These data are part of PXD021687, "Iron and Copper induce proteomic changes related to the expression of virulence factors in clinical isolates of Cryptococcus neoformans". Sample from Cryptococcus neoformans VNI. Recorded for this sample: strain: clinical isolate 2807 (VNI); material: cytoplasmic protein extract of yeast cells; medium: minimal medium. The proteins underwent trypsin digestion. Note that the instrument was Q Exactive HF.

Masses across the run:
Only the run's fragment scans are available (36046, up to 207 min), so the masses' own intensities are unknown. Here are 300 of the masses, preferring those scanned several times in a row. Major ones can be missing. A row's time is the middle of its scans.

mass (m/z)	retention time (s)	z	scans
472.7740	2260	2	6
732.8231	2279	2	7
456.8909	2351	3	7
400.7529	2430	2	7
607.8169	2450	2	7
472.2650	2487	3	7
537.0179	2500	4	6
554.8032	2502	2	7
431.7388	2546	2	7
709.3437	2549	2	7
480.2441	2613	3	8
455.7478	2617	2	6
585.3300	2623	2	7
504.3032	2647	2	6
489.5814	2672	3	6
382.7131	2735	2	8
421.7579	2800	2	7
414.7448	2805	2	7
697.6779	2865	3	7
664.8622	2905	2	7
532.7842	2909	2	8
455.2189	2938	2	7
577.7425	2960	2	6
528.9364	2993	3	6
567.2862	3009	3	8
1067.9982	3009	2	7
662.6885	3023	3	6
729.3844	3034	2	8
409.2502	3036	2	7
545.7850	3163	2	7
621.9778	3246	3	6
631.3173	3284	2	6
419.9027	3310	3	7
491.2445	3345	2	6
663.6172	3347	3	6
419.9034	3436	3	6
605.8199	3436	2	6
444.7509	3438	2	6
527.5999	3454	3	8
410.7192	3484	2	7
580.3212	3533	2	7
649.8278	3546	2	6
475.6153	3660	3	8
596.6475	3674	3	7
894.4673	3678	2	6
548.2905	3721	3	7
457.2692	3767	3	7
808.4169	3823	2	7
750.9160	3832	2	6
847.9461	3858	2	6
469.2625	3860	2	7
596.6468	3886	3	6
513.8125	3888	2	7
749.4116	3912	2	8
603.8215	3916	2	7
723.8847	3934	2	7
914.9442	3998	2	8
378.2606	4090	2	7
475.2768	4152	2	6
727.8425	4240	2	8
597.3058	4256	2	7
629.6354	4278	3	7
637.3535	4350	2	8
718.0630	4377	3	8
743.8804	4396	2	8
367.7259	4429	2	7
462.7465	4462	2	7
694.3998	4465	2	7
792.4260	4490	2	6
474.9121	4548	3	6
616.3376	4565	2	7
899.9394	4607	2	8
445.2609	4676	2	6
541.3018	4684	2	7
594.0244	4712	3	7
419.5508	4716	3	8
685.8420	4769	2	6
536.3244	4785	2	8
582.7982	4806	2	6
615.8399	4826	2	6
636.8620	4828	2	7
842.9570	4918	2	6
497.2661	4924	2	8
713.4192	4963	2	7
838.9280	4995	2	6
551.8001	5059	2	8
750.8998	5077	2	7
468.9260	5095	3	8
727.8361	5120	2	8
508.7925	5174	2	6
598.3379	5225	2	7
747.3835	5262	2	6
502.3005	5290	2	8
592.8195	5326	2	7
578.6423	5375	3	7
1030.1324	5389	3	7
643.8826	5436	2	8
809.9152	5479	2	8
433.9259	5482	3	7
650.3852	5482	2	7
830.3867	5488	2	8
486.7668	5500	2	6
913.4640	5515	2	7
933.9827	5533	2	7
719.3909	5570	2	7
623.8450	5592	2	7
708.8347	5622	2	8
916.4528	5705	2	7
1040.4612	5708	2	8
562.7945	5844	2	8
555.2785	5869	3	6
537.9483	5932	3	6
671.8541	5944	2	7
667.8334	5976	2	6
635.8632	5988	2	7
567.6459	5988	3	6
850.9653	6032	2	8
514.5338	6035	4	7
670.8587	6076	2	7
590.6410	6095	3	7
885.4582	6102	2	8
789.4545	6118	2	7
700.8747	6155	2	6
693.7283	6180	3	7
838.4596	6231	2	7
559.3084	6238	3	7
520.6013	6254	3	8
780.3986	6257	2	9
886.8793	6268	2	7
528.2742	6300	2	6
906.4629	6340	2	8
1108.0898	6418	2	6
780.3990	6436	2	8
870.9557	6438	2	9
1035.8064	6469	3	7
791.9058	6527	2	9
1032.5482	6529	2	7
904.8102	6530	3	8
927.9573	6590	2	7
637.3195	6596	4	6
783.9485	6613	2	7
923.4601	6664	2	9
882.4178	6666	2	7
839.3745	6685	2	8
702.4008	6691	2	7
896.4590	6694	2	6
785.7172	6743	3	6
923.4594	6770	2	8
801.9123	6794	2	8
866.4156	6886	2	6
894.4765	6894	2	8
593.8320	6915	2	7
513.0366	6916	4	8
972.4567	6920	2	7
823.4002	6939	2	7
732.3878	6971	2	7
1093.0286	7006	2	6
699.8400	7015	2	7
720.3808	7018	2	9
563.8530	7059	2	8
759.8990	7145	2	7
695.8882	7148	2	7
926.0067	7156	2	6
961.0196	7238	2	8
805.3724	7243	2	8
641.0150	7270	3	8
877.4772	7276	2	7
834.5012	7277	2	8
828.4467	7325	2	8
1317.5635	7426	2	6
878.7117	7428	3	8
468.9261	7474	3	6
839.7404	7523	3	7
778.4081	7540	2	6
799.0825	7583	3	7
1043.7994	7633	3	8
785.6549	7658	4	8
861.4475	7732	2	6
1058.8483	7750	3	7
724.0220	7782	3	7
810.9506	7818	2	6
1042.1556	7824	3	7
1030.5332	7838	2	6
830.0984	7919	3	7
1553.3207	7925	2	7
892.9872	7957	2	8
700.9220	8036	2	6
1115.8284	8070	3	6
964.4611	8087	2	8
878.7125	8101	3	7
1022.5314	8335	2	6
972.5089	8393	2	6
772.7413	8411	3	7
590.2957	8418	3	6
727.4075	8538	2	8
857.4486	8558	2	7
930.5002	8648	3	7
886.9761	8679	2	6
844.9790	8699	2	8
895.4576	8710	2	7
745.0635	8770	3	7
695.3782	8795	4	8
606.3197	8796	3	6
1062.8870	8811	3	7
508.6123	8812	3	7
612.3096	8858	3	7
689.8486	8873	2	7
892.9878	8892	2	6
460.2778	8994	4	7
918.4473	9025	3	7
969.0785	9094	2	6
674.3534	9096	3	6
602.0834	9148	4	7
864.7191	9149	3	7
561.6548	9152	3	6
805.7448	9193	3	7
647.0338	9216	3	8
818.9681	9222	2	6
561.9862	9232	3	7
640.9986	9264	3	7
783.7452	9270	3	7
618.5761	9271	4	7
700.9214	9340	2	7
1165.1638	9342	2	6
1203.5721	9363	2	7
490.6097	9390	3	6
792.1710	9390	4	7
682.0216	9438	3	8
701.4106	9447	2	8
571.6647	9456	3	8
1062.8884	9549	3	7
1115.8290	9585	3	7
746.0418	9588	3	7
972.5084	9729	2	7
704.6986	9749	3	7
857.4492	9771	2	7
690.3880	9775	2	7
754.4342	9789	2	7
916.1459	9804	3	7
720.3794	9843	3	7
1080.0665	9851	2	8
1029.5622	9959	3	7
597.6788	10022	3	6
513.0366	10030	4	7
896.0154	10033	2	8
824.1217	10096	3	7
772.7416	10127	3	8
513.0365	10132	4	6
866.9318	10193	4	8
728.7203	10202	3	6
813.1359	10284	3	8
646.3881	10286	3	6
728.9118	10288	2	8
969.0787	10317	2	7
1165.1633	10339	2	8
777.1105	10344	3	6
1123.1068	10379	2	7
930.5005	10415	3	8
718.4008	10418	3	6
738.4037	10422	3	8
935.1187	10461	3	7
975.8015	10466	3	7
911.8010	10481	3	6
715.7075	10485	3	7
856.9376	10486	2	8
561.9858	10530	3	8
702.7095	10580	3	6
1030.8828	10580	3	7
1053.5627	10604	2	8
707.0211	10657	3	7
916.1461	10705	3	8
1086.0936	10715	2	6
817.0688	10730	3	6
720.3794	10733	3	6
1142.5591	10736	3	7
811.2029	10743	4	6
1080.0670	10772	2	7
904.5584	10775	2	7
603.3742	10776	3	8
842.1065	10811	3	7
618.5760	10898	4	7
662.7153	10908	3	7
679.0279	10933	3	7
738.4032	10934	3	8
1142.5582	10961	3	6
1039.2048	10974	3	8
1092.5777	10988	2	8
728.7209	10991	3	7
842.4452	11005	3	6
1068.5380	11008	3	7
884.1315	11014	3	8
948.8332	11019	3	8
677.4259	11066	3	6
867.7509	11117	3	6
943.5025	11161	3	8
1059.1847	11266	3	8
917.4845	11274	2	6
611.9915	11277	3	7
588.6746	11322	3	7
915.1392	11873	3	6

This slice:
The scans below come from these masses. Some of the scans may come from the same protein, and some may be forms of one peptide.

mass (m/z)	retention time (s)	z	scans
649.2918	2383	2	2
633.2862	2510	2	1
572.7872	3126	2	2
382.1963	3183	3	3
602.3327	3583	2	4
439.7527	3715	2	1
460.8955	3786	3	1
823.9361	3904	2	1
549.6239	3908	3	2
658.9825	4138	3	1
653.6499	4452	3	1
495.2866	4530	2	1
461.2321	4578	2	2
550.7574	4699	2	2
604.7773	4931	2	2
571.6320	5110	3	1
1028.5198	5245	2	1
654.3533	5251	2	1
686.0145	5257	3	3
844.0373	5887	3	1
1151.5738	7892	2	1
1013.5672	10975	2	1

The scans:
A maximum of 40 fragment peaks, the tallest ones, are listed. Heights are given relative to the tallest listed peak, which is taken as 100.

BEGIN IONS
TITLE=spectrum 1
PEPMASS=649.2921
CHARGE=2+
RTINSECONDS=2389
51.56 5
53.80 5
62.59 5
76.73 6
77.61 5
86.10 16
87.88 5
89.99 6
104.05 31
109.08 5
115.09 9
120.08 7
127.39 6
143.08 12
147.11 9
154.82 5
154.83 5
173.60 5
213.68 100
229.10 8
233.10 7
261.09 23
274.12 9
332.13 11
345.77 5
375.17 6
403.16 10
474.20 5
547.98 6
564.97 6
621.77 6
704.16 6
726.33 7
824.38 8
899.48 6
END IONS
Peptide matches:
* AAMEASDMSGTVK	90%
Protein: Peptidase M20 domain-containing protein 2 (CNAG_02226, J9VSK0)
Identified fragments: Imm-M 104.05; b2 143.08; internal AME 332.13; b4 403.16; a2 115.09; b3 274.12; y1 147.11; y8 824.38; a4 375.17; b5 474.20

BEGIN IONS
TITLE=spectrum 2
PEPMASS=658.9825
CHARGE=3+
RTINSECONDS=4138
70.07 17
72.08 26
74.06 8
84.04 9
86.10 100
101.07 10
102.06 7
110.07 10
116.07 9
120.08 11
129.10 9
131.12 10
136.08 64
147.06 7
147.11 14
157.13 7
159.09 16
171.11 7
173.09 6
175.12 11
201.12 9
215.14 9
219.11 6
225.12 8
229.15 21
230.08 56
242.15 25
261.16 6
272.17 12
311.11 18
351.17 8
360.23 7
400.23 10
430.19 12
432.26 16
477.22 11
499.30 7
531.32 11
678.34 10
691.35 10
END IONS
Peptide matches:
* YM[Oxidation]PNHQPLWTC[Carbamidomethyl]VGVTR	90%
Protein: Endoribonuclease L-PSP (CNAG_06589, J9VTD0)
Identified fragments: Imm-L/I 86.10; Imm-Y 136.08; Imm-V 72.08; b2 311.11; Imm-P 70.07; y4 432.26; Imm-W 159.09; y1 175.12; internal PNHQ 477.22; y5 531.32; Imm-Q 101.07; Imm-H 110.07; y6 691.35; internal VT 201.12; Imm-Q-NH3 84.04; Imm-T 74.06

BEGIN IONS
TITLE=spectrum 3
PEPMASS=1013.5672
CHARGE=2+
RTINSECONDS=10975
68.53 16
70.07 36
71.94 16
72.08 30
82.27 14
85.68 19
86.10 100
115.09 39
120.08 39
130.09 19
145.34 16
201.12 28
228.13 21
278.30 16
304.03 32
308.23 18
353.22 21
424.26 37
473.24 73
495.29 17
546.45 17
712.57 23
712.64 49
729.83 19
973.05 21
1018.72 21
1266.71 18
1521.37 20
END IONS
Peptide matches:
* AAPLAADINYLLTLLPNDK	60%
* anything else	40%
Protein: Heme oxygenase 2 (CNAG_05852, J9VRY3), if the peptide is right
Identified fragments: Imm-L/I 86.10; y4 473.24; a2 115.09; b5 424.26; Imm-P 70.07; internal IN 228.13; b4 353.22; y1-NH3 130.09; b6 495.29

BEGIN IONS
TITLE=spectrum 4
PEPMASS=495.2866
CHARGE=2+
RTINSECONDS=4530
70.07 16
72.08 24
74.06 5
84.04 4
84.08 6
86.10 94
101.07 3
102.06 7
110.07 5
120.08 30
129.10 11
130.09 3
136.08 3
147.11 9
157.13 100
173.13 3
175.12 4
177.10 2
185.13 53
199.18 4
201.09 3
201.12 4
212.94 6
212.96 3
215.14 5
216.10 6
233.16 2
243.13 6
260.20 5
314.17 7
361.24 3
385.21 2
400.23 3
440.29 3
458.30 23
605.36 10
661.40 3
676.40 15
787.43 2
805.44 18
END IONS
Peptide matches:
* ALEAFPTLK	99%
Protein: Glycerol-3-phosphate dehydrogenase (CNAG_02815, J9VI76)
Identified fragments: a2 157.13; Imm-L/I 86.10; b2 185.13; Imm-F 120.08; y4 458.30; y7 805.44; Imm-P 70.07; y6 676.40; y1-H2O 129.10; y5 605.36; y1 147.11; b3 314.17; Imm-E 102.06; internal LE 243.13; Imm-K-NH3 84.08; y2 260.20; Imm-T 74.06; internal TL 215.14; Imm-E-H2O 84.04; internal EA 201.09; y3 361.24; y1-NH3 130.09; y4-H2O 440.29; y7-H2O 787.43; b4 385.21

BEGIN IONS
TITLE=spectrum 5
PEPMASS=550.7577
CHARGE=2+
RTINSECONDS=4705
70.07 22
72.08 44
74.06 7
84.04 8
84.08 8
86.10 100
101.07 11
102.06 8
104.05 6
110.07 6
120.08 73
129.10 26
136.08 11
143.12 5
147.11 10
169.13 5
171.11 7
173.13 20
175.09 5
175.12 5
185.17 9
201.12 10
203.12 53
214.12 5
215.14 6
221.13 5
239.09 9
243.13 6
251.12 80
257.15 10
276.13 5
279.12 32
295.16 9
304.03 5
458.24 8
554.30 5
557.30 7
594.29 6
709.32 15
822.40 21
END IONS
Peptide matches:
* FMIDDNFAK	99%
Protein: Peptidase M20 domain-containing protein 2 (CNAG_02226, J9VSK0)
Identified fragments: Imm-L/I 86.10; a2 251.12; Imm-F 120.08; b2 279.12; y1-H2O 129.10; y7 822.40; y6 709.32; y1 147.11; y2-NH3 201.12; Imm-K-NH3 84.08; y5 594.29; Imm-M 104.05

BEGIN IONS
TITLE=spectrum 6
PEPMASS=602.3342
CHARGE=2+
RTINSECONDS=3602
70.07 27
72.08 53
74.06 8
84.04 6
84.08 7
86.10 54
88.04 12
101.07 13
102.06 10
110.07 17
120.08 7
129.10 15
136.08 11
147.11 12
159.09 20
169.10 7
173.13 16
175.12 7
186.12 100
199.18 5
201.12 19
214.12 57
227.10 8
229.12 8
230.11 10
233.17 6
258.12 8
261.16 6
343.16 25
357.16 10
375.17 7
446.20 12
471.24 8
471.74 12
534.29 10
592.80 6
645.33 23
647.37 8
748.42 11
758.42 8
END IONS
Peptide matches:
* NVELTLTTAGGK	99%
Protein: Endoribonuclease L-PSP (CNAG_06589, J9VTD0)
Identified fragments: a2 186.12; b2 214.12; Imm-L/I 86.10; Imm-V 72.08; b3 343.16; internal VE-CO 201.12; y1-H2O 129.10; y1 147.11; y8 748.42; internal TAG 230.11; y6 534.29; Imm-E 102.06; internal VE 229.12; y7 647.37; Imm-T 74.06; Imm-K-NH3 84.08; y3 261.16; Imm-E-H2O 84.04

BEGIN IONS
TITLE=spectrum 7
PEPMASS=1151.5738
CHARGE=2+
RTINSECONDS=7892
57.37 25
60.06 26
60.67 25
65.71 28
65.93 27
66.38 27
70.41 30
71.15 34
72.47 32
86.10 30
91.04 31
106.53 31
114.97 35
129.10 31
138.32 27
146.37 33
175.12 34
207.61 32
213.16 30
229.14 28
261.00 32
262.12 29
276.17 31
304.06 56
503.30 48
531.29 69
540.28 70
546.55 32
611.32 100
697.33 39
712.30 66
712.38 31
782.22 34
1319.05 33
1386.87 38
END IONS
Peptide matches:
* LGFNVSNPSDLETAFVATYTR	90%
Protein: Peptidase M20 domain-containing protein 2 (CNAG_02226, J9VSK0)
Identified fragments: y5 611.32; y4 540.28; b5 531.29; a5 503.30; y1 175.12; y2 276.17; Imm-L/I 86.10

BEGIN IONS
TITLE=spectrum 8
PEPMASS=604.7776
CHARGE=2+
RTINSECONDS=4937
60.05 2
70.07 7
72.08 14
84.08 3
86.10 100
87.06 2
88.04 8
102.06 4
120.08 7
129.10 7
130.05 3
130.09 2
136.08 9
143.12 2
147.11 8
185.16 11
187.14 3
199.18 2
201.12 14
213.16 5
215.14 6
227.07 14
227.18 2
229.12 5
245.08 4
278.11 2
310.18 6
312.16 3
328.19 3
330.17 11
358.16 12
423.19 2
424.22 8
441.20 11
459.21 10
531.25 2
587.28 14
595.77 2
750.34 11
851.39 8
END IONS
Peptide matches:
* [Acetyl]-SDLTYYNYK	99%
Protein: Endoribonuclease L-PSP (CNAG_06589, J9VTD0)
Identified fragments: Imm-L/I 86.10; y4 587.28; b2-H2O 227.07; internal DL-CO 201.12; b3 358.16; y5 750.34; a3 330.17; b4-H2O 441.20; b4 459.21; Imm-Y 136.08; y3 424.22; y1 147.11; y6 851.39; Imm-D 88.04; y1-H2O 129.10; y2 310.18; internal LT 215.14; internal DL 229.12; b2 245.08; a1 102.06; Imm-K-NH3 84.08; b1 130.05; internal LT-CO 187.14; y8-H2O++ 531.25; y1-NH3 130.09; internal YN 278.11; Imm-N 87.06; p-H2O++ 595.77; Imm-S 60.05

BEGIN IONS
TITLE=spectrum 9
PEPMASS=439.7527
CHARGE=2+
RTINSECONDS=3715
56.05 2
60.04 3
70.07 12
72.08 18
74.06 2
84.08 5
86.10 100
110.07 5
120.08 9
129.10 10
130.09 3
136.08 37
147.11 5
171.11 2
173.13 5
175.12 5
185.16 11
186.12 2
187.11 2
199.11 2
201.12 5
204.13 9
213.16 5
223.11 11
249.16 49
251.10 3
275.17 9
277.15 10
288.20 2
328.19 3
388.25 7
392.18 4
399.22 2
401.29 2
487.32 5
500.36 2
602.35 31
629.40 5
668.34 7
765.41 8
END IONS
Peptide matches:
* LYDVLAGK	99%
Protein: Glycerol-3-phosphate dehydrogenase (CNAG_02815, J9VI76)
Identified fragments: Imm-L/I 86.10; a2 249.16; Imm-Y 136.08; y6 602.35; Imm-V 72.08; internal VL-CO 185.16; y1-H2O 129.10; b2 277.15; y3 275.17; y2 204.13; y7 765.41; y4 388.25; y1 147.11; Imm-K-NH3 84.08; internal VL 213.16; y5 487.32; b3 392.18; internal DVL 328.19; y1-NH3 130.09; y2-H2O 186.12; y2-NH3 187.11; internal DVLA 399.22

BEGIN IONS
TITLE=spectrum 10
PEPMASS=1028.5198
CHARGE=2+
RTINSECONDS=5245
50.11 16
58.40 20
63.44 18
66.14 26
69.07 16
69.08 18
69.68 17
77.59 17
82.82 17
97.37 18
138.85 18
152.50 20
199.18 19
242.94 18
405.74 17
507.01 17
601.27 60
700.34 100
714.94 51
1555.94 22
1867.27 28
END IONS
Peptide matches:
* VNSYHVPLNNEALEAMVR	30%
* VNSYHVPINNEALEAMVR	30%
* anything else	40%
Protein: Endoribonuclease L-PSP (CNAG_06589, J9VTD0), if the peptide is right
Identified fragments, assuming the first: b6 700.34; b5 601.27

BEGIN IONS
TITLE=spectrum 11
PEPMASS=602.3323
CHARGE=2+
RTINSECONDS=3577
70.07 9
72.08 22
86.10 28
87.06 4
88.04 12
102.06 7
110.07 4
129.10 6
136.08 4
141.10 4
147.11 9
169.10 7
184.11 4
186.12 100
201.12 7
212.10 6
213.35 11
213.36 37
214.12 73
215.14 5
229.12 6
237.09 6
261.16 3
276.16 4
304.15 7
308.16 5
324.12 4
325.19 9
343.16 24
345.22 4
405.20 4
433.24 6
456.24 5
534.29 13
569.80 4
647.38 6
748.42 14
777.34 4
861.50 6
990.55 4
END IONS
The same precursor as scan 6 and at about the same time. Shared peaks include that scan's b2, b3, y1, y3, y6, y7 and y8.
Peptide matches:
* NVELTLTTAGGK	99%
Protein: Endoribonuclease L-PSP (CNAG_06589, J9VTD0)
Identified fragments: a2 186.12; b2 214.12; Imm-L/I 86.10; b3 343.16; Imm-V 72.08; y8 748.42; y6 534.29; y1 147.11; Imm-E 102.06; internal VE-CO 201.12; y1-H2O 129.10; internal VE 229.12; y9 861.50; y7 647.38; y5 433.24; b4 456.24; internal LT 215.14; a1 87.06; y10 990.55; y3 261.16

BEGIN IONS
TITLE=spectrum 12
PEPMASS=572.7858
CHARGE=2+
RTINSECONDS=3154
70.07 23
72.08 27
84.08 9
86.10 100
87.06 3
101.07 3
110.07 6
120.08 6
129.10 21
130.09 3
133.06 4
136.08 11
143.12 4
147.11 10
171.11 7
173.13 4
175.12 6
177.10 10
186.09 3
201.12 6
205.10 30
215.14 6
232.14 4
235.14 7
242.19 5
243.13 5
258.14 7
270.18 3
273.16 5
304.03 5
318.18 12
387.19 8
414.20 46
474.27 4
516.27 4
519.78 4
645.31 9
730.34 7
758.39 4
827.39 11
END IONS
Peptide matches:
* SGLEIEFHGR	70%
* anything else	30%
Protein: Peptidase M20 domain-containing protein 2 (CNAG_02226, J9VSK0), if the peptide is right
Identified fragments: Imm-L/I 86.10; y5 645.31; b4 387.19; b3 258.14; y1 175.12; Imm-F 120.08; Imm-H 110.07; y2 232.14; y6 758.39; y4 516.27

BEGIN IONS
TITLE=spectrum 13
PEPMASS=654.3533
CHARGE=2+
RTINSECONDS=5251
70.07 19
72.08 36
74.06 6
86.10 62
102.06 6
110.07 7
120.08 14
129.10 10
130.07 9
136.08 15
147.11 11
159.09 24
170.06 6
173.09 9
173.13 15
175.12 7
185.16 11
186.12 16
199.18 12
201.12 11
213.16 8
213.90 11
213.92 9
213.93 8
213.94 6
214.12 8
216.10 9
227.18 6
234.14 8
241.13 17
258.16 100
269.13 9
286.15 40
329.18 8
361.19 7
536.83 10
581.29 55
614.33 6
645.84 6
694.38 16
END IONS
Peptide matches:
* WVTNIIPSYSK	99%
Protein: Peptidase M20 domain-containing protein 2 (CNAG_02226, J9VSK0)
Identified fragments: a2 258.16; Imm-L/I 86.10; y5 581.29; b2 286.15; Imm-V 72.08; Imm-W 159.09; Imm-P 70.07; y6 694.38; internal VT-CO 173.13; Imm-Y 136.08; internal II-CO 199.18; internal VT 201.12; y1 147.11; y1-H2O 129.10; internal TN 216.10; internal TNI 329.18; y2 234.14; internal II 227.18; Imm-T 74.06; b5 614.33; p-NH3++ 645.84

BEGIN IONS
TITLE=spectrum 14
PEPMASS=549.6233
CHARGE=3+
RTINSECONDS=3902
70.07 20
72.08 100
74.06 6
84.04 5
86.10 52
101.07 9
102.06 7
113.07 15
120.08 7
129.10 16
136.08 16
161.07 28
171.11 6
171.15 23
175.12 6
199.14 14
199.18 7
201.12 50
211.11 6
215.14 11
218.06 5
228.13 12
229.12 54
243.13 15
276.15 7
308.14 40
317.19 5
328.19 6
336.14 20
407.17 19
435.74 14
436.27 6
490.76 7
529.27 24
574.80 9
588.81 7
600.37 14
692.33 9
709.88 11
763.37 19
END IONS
Peptide matches:
* VEIEVQAYDPVKKE	90%
Protein: Endoribonuclease L-PSP (CNAG_06589, J9VTD0)
Identified fragments: Imm-V 72.08; b2 229.12; Imm-L/I 86.10; a2 201.12; Imm-P 70.07; Imm-Y 136.08; internal EI 243.13; y5 600.37; internal VQ 228.13; y12++ 709.88; internal EI-CO 215.14; Imm-Q 101.07; y10++ 588.81; y2 276.15; Imm-E 102.06; b2-H2O 211.11; Imm-E-H2O 84.04

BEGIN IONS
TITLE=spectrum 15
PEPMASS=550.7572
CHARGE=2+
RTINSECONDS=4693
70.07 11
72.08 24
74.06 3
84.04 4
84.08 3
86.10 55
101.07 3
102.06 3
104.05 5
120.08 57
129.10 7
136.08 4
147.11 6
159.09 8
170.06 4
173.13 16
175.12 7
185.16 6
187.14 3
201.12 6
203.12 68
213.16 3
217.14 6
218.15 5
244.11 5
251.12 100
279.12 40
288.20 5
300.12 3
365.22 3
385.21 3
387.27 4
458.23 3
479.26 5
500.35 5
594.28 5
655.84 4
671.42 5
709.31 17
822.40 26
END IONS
The same precursor as scan 5 and at about the same time. Recurring here: scan 5's b2, y1, y5, y6 and y7.
Peptide matches:
* FMIDDNFAK	99%
Protein: Peptidase M20 domain-containing protein 2 (CNAG_02226, J9VSK0)
Identified fragments: a2 251.12; Imm-F 120.08; Imm-L/I 86.10; b2 279.12; y7 822.40; y6 709.31; y1-H2O 129.10; y2-NH3 201.12; y1 147.11; y5 594.28; Imm-M 104.05; y2 218.15; y4 479.26; Imm-K-NH3 84.08; y3 365.22

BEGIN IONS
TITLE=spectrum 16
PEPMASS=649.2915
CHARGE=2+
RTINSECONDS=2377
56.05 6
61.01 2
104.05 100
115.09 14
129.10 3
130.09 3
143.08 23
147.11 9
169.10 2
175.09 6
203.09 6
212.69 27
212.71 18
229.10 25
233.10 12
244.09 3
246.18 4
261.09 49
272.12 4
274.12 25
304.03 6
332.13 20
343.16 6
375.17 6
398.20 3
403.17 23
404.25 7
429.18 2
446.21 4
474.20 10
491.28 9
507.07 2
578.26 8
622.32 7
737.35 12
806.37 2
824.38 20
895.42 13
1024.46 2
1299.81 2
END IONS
The same precursor as scan 1 and at about the same time. Shared peaks include scan 1's b2, b3, b4, b5, y1 and y8.
Peptide matches:
* AAMEASDMSGTVK	99%
Protein: Peptidase M20 domain-containing protein 2 (CNAG_02226, J9VSK0)
Identified fragments: Imm-M 104.05; internal ME 261.09; b3 274.12; b4 403.17; b2 143.08; internal AME 332.13; y8 824.38; a2 115.09; y9 895.42; internal ME-CO 233.10; y7 737.35; b5 474.20; y1 147.11; y5 491.28; y11++ 578.26; y4 404.25; y6 622.32; a4 375.17; internal AM 203.09; internal AM-CO 175.09; y2 246.18; a5 446.21; y1-H2O 129.10; y1-NH3 130.09; y10 1024.46; y8-H2O 806.37

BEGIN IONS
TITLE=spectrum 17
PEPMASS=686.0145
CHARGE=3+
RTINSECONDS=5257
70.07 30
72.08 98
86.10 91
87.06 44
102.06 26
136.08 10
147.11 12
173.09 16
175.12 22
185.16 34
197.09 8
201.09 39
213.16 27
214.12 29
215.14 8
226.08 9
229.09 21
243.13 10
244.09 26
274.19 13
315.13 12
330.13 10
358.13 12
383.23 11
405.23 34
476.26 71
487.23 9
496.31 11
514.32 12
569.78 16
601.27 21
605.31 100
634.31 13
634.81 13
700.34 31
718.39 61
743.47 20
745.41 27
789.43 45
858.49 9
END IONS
Peptide matches:
* VNSYHVPLNNEALEAMVR	50%
* VNSYHVPINNEALEAMVR	50%
Protein: Endoribonuclease L-PSP (CNAG_06589, J9VTD0)
Identified fragments, assuming the first: y5 605.31; Imm-V 72.08; Imm-L/I 86.10; y4 476.26; y6 718.39; y7 789.43; Imm-N 87.06; internal EA 201.09; y3 405.23; b6 700.34; Imm-P 70.07; b2 214.12; internal NE 244.09; Imm-E 102.06; y1 175.12; b5 601.27; internal NN 229.09; b10++ 569.78; internal EA-CO 173.09; y2 274.19; b11++ isotope 634.81; b11++ 634.31; internal NNE 358.13; internal NEA 315.13; Imm-Y 136.08; internal LE 243.13; internal NE-H2O 226.08; internal SYHV 487.23; b2-NH3 197.09; internal LE-CO 215.14

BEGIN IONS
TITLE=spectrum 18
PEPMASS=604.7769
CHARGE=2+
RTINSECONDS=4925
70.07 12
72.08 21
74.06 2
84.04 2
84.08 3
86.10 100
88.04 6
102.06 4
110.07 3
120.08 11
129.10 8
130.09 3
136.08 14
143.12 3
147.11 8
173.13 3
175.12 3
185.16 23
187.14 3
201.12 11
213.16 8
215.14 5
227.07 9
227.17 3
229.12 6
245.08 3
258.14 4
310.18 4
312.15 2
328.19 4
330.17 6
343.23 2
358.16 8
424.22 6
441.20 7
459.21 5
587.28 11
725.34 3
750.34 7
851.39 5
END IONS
Same precursor as scan 8 and at about the same time. The peaks in common include that scan's b3, b4, y1, y2, y3, y4, y5 and y6.
Peptide matches:
* [Acetyl]-SDLTYYNYK	99%
Protein: Endoribonuclease L-PSP (CNAG_06589, J9VTD0)
Identified fragments: Imm-L/I 86.10; Imm-Y 136.08; internal DL-CO 201.12; y4 587.28; b2-H2O 227.07; b3 358.16; y1 147.11; y1-H2O 129.10; b4-H2O 441.20; y5 750.34; a3 330.17; y3 424.22; Imm-D 88.04; internal DL 229.12; internal LT 215.14; b4 459.21; y6 851.39; y2 310.18; a1 102.06; internal LT-CO 187.14; Imm-K-NH3 84.08; b2 245.08; y1-NH3 130.09; Imm-T 74.06

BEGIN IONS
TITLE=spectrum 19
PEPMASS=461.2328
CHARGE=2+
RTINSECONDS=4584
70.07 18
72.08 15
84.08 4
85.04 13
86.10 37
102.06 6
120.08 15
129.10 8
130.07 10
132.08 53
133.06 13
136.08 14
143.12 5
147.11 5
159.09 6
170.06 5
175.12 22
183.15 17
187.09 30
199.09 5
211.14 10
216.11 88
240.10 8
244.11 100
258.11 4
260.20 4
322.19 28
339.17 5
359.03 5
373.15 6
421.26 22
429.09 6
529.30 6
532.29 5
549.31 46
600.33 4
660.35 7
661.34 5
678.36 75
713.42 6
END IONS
Peptide matches:
* GWEQVFR	99%
Protein: Endoribonuclease L-PSP (CNAG_06589, J9VTD0)
Identified fragments: b2 244.11; a2 216.11; y5 678.36; y4 549.31; y2 322.19; y3 421.26; y1 175.12; Imm-F 120.08; Imm-V 72.08; internal EQ-H2O 240.10; y5-H2O 660.35; b3 373.15; Imm-W 159.09; Imm-E 102.06; y5-NH3 661.34; y4-NH3 532.29; internal EQ 258.11

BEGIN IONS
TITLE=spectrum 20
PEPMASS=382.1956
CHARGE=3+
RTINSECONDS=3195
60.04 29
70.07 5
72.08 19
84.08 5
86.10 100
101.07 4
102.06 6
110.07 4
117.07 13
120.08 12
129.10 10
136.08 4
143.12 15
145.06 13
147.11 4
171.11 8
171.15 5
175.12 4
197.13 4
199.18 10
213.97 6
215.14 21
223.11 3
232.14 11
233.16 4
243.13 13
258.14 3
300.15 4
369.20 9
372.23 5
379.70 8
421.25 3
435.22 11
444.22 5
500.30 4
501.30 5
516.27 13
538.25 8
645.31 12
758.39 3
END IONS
Peptide matches:
* SGLEIEFHGR	99%
Protein: Peptidase M20 domain-containing protein 2 (CNAG_02226, J9VSK0)
Identified fragments: Imm-L/I 86.10; a1 60.04; internal LE-CO 215.14; internal GL-CO 143.12; internal LE 243.13; a2 117.07; y4 516.27; b2 145.06; Imm-F 120.08; y5 645.31; y7-H2O++ 435.22; y2 232.14; y3 369.20; internal GL 171.11; y6++ 379.70; Imm-E 102.06; y7++ 444.22; y1 175.12; internal GLE 300.15; Imm-H 110.07; b3 258.14; y6 758.39

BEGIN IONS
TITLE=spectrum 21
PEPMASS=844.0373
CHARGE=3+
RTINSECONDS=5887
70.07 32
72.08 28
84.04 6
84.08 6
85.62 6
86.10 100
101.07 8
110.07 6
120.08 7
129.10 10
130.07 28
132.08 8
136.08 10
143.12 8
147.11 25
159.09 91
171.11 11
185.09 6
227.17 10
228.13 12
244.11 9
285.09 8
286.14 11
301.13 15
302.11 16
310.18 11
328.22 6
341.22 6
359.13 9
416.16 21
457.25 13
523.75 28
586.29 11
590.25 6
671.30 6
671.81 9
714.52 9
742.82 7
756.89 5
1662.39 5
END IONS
Peptide matches:
* LGDTIHC[Carbamidomethyl]SGQGGWDPDTFEFYK	90%
Protein: Endoribonuclease L-PSP (CNAG_06589, J9VTD0)
Identified fragments: Imm-L/I 86.10; Imm-W 159.09; Imm-P 70.07; y8++ 523.75; y1 147.11; internal GGWD 416.16; internal WD 302.11; internal GGW 301.13; y3 457.25; y2 310.18; b2 171.11; b3 286.14; y4 586.29; y1-H2O 129.10; Imm-Y 136.08; internal GW 244.11; internal GWD 359.13; a2 143.12; Imm-Q 101.07; b14++ 742.82; Imm-F 120.08; internal PDTFE 590.25; Imm-E-H2O 84.04; Imm-K-NH3 84.08; Imm-H 110.07

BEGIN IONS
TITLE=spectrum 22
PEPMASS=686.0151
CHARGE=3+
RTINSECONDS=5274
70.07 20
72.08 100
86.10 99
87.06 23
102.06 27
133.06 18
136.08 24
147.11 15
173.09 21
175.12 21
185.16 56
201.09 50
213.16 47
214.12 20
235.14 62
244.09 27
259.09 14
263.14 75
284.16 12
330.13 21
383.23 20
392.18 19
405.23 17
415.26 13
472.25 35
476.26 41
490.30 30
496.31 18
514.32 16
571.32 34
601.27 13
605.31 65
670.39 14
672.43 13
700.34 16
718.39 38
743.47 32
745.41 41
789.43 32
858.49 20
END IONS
Peptide matches:
* VNSYHVPLNNEALEAMVR	50%
* VNSYHVPINNEALEAMVR	50%
Protein: Endoribonuclease L-PSP (CNAG_06589, J9VTD0)
Identified fragments, assuming the first: Imm-V 72.08; Imm-L/I 86.10; y5 605.31; y4 476.26; y6 718.39; y7 789.43; Imm-E 102.06; Imm-Y 136.08; Imm-N 87.06; y1 175.12; Imm-P 70.07; b2 214.12; y3 405.23; b6 700.34; b5 601.27

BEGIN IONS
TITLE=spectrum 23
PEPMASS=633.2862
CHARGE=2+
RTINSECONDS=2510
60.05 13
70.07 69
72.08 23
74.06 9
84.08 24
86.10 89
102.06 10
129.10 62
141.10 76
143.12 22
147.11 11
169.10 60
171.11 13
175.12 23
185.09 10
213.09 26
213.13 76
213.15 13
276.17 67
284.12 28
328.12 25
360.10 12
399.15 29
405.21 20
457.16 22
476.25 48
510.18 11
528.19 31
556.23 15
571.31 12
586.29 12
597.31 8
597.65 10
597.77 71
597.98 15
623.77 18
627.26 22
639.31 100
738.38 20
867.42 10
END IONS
Peptide matches:
* APDDEVYAETR	99%
Protein: Peptidase M20 domain-containing protein 2 (CNAG_02226, J9VSK0)
Identified fragments: y5 639.31; a2 141.10; y10++ 597.77; Imm-P 70.07; y2 276.17; b2 169.10; y4 476.25; b5 528.19; b4 399.15; b3 284.12; internal PD 213.09; internal PDD 328.12; y1 175.12; Imm-V 72.08; internal PDDE 457.16; b6 627.26; y3 405.21; y6 738.38; internal PDDEV 556.23; internal DDE 360.10; b5-H2O 510.18; internal PD-CO 185.09; Imm-E 102.06; y7 867.42; Imm-T 74.06

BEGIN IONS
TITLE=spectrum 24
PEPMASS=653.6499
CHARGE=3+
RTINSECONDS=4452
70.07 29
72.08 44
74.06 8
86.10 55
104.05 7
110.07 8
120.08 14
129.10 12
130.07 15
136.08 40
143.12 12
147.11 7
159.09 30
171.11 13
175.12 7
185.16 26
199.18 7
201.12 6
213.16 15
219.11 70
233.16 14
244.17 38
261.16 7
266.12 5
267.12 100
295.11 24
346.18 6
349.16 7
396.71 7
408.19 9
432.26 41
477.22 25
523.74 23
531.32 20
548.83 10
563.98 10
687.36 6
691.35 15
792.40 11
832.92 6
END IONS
Relative to scan 2, the neutral mass is about 16.00 Da lighter. Shared peaks include that scan's y1, y4, y5 and y6. Moved by the same mass: that scan's b2 to 295.11.
Peptide matches:
* YMPNHQPLWTC[Carbamidomethyl]VGVTR	90%
Protein: Endoribonuclease L-PSP (CNAG_06589, J9VTD0)
Identified fragments: a2 267.12; Imm-L/I 86.10; Imm-V 72.08; y4 432.26; Imm-Y 136.08; Imm-W 159.09; Imm-P 70.07; internal PNHQ 477.22; b2 295.11; y5 531.32; y6 691.35; y7 792.40; Imm-T 74.06; Imm-H 110.07; y1 175.12; y7++ 396.71; internal PNH 349.16; Imm-M 104.05; y14++ 832.92; internal VT 201.12; y6++ 346.18; internal PNHQPL 687.36; internal HQ 266.12

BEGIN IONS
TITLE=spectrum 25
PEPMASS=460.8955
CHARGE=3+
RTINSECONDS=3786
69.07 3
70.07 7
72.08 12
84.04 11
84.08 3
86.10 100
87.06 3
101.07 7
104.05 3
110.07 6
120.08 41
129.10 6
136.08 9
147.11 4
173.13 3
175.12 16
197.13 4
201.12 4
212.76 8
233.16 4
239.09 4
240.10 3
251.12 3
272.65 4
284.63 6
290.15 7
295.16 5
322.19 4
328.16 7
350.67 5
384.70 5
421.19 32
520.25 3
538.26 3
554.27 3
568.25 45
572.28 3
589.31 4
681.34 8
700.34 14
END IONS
Peptide matches:
* LAHSYQIFMDR	99%
Protein: Peptidase M20 domain-containing protein 2 (CNAG_02226, J9VSK0)
Identified fragments: Imm-L/I 86.10; y4 568.25; Imm-F 120.08; y3 421.19; y1 175.12; b6 700.34; Imm-Q-NH3 84.04; Imm-Y 136.08; y5 681.34; Imm-Q 101.07; y2 290.15; Imm-H 110.07; y4++ 284.63; b6++ 350.67; b3 322.19; b5 572.28; Imm-M 104.05; b5-H2O 554.27

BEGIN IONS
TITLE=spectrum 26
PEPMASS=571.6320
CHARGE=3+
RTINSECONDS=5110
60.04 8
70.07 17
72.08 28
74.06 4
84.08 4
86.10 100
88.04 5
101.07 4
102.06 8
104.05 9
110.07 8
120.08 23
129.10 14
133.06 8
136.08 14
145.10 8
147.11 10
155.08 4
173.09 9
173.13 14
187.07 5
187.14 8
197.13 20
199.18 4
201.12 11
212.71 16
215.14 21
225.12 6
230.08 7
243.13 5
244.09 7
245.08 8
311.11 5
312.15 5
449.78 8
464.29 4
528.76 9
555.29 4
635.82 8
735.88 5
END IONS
Peptide matches:
* ELSLTIHDNPELGFK	90%
Protein: Peptidase M20 domain-containing protein 2 (CNAG_02226, J9VSK0)
Identified fragments: Imm-L/I 86.10; Imm-F 120.08; a2 215.14; Imm-P 70.07; y1-H2O 129.10; internal LS-CO 173.13; internal LS 201.12; y1 147.11; y9++ 528.76; y11++ 635.82; Imm-H 110.07; Imm-S 60.04; a1 102.06; b2-H2O 225.12; b3-H2O 312.15; Imm-D 88.04; b2 243.13; y13++ 735.88; y1++ 74.06; Imm-K-NH3 84.08; y4 464.29

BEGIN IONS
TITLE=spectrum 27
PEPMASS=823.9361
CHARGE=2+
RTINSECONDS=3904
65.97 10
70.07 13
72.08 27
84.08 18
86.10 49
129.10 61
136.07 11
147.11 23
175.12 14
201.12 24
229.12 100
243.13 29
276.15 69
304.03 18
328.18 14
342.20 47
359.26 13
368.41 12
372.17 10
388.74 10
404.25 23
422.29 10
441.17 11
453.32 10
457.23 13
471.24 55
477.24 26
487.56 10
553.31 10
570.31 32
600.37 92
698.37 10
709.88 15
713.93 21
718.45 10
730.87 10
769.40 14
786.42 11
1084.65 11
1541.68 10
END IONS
The same neutral mass as scan 14, at another charge and at about the same time. The peaks in common include that scan's b2, y2, y5 and y12++.
Peptide matches:
* VEIEVQAYDPVKKE	99%
Protein: Endoribonuclease L-PSP (CNAG_06589, J9VTD0)
Identified fragments: b2 229.12; y5 600.37; y2 276.15; b4 471.24; Imm-L/I 86.10; b3 342.20; b5 570.31; internal EI 243.13; Imm-V 72.08; a2 201.12; y3 404.25; Imm-K-NH3 84.08; y12++ 709.88; b7 769.40; Imm-P 70.07; Imm-Y 136.07; b6 698.37; internal EIE 372.17; internal PVKK 453.32

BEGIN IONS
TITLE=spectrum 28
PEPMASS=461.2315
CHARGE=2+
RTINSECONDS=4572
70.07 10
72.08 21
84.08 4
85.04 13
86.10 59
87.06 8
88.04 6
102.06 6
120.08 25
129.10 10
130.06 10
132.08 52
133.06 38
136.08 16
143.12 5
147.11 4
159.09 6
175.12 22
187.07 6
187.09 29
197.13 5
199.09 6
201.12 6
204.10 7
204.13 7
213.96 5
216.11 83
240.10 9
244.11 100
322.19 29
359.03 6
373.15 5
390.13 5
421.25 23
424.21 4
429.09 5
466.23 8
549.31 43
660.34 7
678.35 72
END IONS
The same precursor as scan 19 and at about the same time. Shared peaks include that scan's b2, b3, y1, y2, y3, y4 and y5.
Peptide matches:
* GWEQVFR	99%
Protein: Endoribonuclease L-PSP (CNAG_06589, J9VTD0)
Identified fragments: b2 244.11; a2 216.11; y5 678.35; y4 549.31; y2 322.19; Imm-F 120.08; y3 421.25; y1 175.12; Imm-V 72.08; y5-H2O 660.34; Imm-E 102.06; Imm-W 159.09; b3 373.15; y6-NH3++ 424.21

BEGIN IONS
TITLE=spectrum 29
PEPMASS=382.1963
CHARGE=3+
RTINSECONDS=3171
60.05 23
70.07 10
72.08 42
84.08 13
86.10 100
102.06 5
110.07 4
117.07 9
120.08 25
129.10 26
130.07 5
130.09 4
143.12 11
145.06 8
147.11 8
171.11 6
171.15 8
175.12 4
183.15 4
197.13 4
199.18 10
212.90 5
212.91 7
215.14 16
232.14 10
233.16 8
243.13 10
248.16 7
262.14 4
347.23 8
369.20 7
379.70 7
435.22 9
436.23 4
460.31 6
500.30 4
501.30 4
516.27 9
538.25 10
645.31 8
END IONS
Same precursor as scan 20 and at about the same time. Shared peaks include that scan's b2, y1, y2, y3, y4, y5 and y6++.
Peptide matches:
* SGLEIEFHGR	99%
Protein: Peptidase M20 domain-containing protein 2 (CNAG_02226, J9VSK0)
Identified fragments: Imm-L/I 86.10; Imm-F 120.08; a1 60.05; internal LE-CO 215.14; internal GL-CO 143.12; internal LE 243.13; y2 232.14; y4 516.27; a2 117.07; y7-H2O++ 435.22; b2 145.06; y5 645.31; y3 369.20; y6++ 379.70; internal GL 171.11; Imm-E 102.06; Imm-H 110.07; y1 175.12

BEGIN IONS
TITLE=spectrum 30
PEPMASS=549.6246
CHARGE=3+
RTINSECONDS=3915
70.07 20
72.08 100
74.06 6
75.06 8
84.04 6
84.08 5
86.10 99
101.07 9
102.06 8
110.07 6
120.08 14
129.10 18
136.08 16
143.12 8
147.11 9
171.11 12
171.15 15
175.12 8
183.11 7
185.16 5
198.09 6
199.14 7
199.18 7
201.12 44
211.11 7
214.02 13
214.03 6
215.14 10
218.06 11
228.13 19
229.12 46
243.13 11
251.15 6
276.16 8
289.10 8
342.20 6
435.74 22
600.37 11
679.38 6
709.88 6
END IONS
The same precursor as scan 14 and at about the same time. Shared peaks include that scan's b2, y2, y5 and y12++.
Peptide matches:
* VEIEVQAYDPVKKE	90%
Protein: Endoribonuclease L-PSP (CNAG_06589, J9VTD0)
Identified fragments: Imm-V 72.08; Imm-L/I 86.10; b2 229.12; a2 201.12; Imm-P 70.07; internal VQ 228.13; Imm-Y 136.08; y5 600.37; internal EI 243.13; internal EI-CO 215.14; Imm-Q 101.07; Imm-E 102.06; y2 276.16; b2-H2O 211.11; Imm-E-H2O 84.04; y12++ 709.88; b3 342.20; Imm-K-NH3 84.08

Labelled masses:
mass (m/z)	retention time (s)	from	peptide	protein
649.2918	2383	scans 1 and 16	AAMEASDMSGTVK	Peptidase M20 domain-containing protein 2 (J9VSK0)
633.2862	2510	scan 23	APDDEVYAETR	Peptidase M20 domain-containing protein 2 (J9VSK0)
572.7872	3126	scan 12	SGLEIEFHGR (uncertain)	Peptidase M20 domain-containing protein 2 (J9VSK0), if the peptide is right
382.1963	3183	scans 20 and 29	SGLEIEFHGR	Peptidase M20 domain-containing protein 2 (J9VSK0)
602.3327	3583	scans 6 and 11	NVELTLTTAGGK	Endoribonuclease L-PSP (J9VTD0)
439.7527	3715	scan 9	LYDVLAGK	Glycerol-3-phosphate dehydrogenase (J9VI76)
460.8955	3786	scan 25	LAHSYQIFMDR	Peptidase M20 domain-containing protein 2 (J9VSK0)
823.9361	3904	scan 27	VEIEVQAYDPVKKE	Endoribonuclease L-PSP (J9VTD0)
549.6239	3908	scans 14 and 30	VEIEVQAYDPVKKE	Endoribonuclease L-PSP (J9VTD0)
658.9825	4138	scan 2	YM[Oxidation]PNHQPLWTC[Carbamidomethyl]VGVTR	Endoribonuclease L-PSP (J9VTD0)
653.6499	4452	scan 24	YMPNHQPLWTC[Carbamidomethyl]VGVTR	Endoribonuclease L-PSP (J9VTD0)
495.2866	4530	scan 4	ALEAFPTLK	Glycerol-3-phosphate dehydrogenase (J9VI76)
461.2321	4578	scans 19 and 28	GWEQVFR	Endoribonuclease L-PSP (J9VTD0)
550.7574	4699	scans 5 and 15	FMIDDNFAK	Peptidase M20 domain-containing protein 2 (J9VSK0)
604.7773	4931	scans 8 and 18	[Acetyl]-SDLTYYNYK	Endoribonuclease L-PSP (J9VTD0)
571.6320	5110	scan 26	ELSLTIHDNPELGFK	Peptidase M20 domain-containing protein 2 (J9VSK0)
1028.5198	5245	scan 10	VNSYHVPLNNEALEAMVR (only a guess)	Endoribonuclease L-PSP (J9VTD0), if the peptide is right
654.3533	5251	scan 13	WVTNIIPSYSK	Peptidase M20 domain-containing protein 2 (J9VSK0)
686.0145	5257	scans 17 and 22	VNSYHVPLNNEALEAMVR (I or L uncertain)	Endoribonuclease L-PSP (J9VTD0)
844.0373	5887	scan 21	LGDTIHC[Carbamidomethyl]SGQGGWDPDTFEFYK	Endoribonuclease L-PSP (J9VTD0)
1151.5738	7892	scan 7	LGFNVSNPSDLETAFVATYTR	Peptidase M20 domain-containing protein 2 (J9VSK0)
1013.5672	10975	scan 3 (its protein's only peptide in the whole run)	AAPLAADINYLLTLLPNDK (uncertain)	Heme oxygenase 2 (J9VRY3), if the peptide is right (rests on one peptide)

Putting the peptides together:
- Scans 1, 5, 7, 13, 15, 16, 20, 23, 25, 26 and 29: 8 peptides of Peptidase M20 domain-containing protein 2 (CNAG_02226, J9VSK0). These scans cover residues 56-70, 85-105, 146-158, 212-221, 269-279, 318-328, 333-343 and 417-425 of its 448 residues. Scan 12 may belong here too.
- Scans 2, 6, 8, 11, 14, 17, 18, 19, 21, 22, 24, 27, 28 and 30: 7 peptides of Endoribonuclease L-PSP (CNAG_06589, J9VTD0). These scans cover residues 2-10, 28-49, 61-97, 102-117 and 125-138 of its 138 residues. Scan 10 may belong here too.
- Scans 4 and 9: 2 peptides of Glycerol-3-phosphate dehydrogenase (CNAG_02815, J9VI76). These scans cover residues 209-216 and 230-238 of its 668 residues.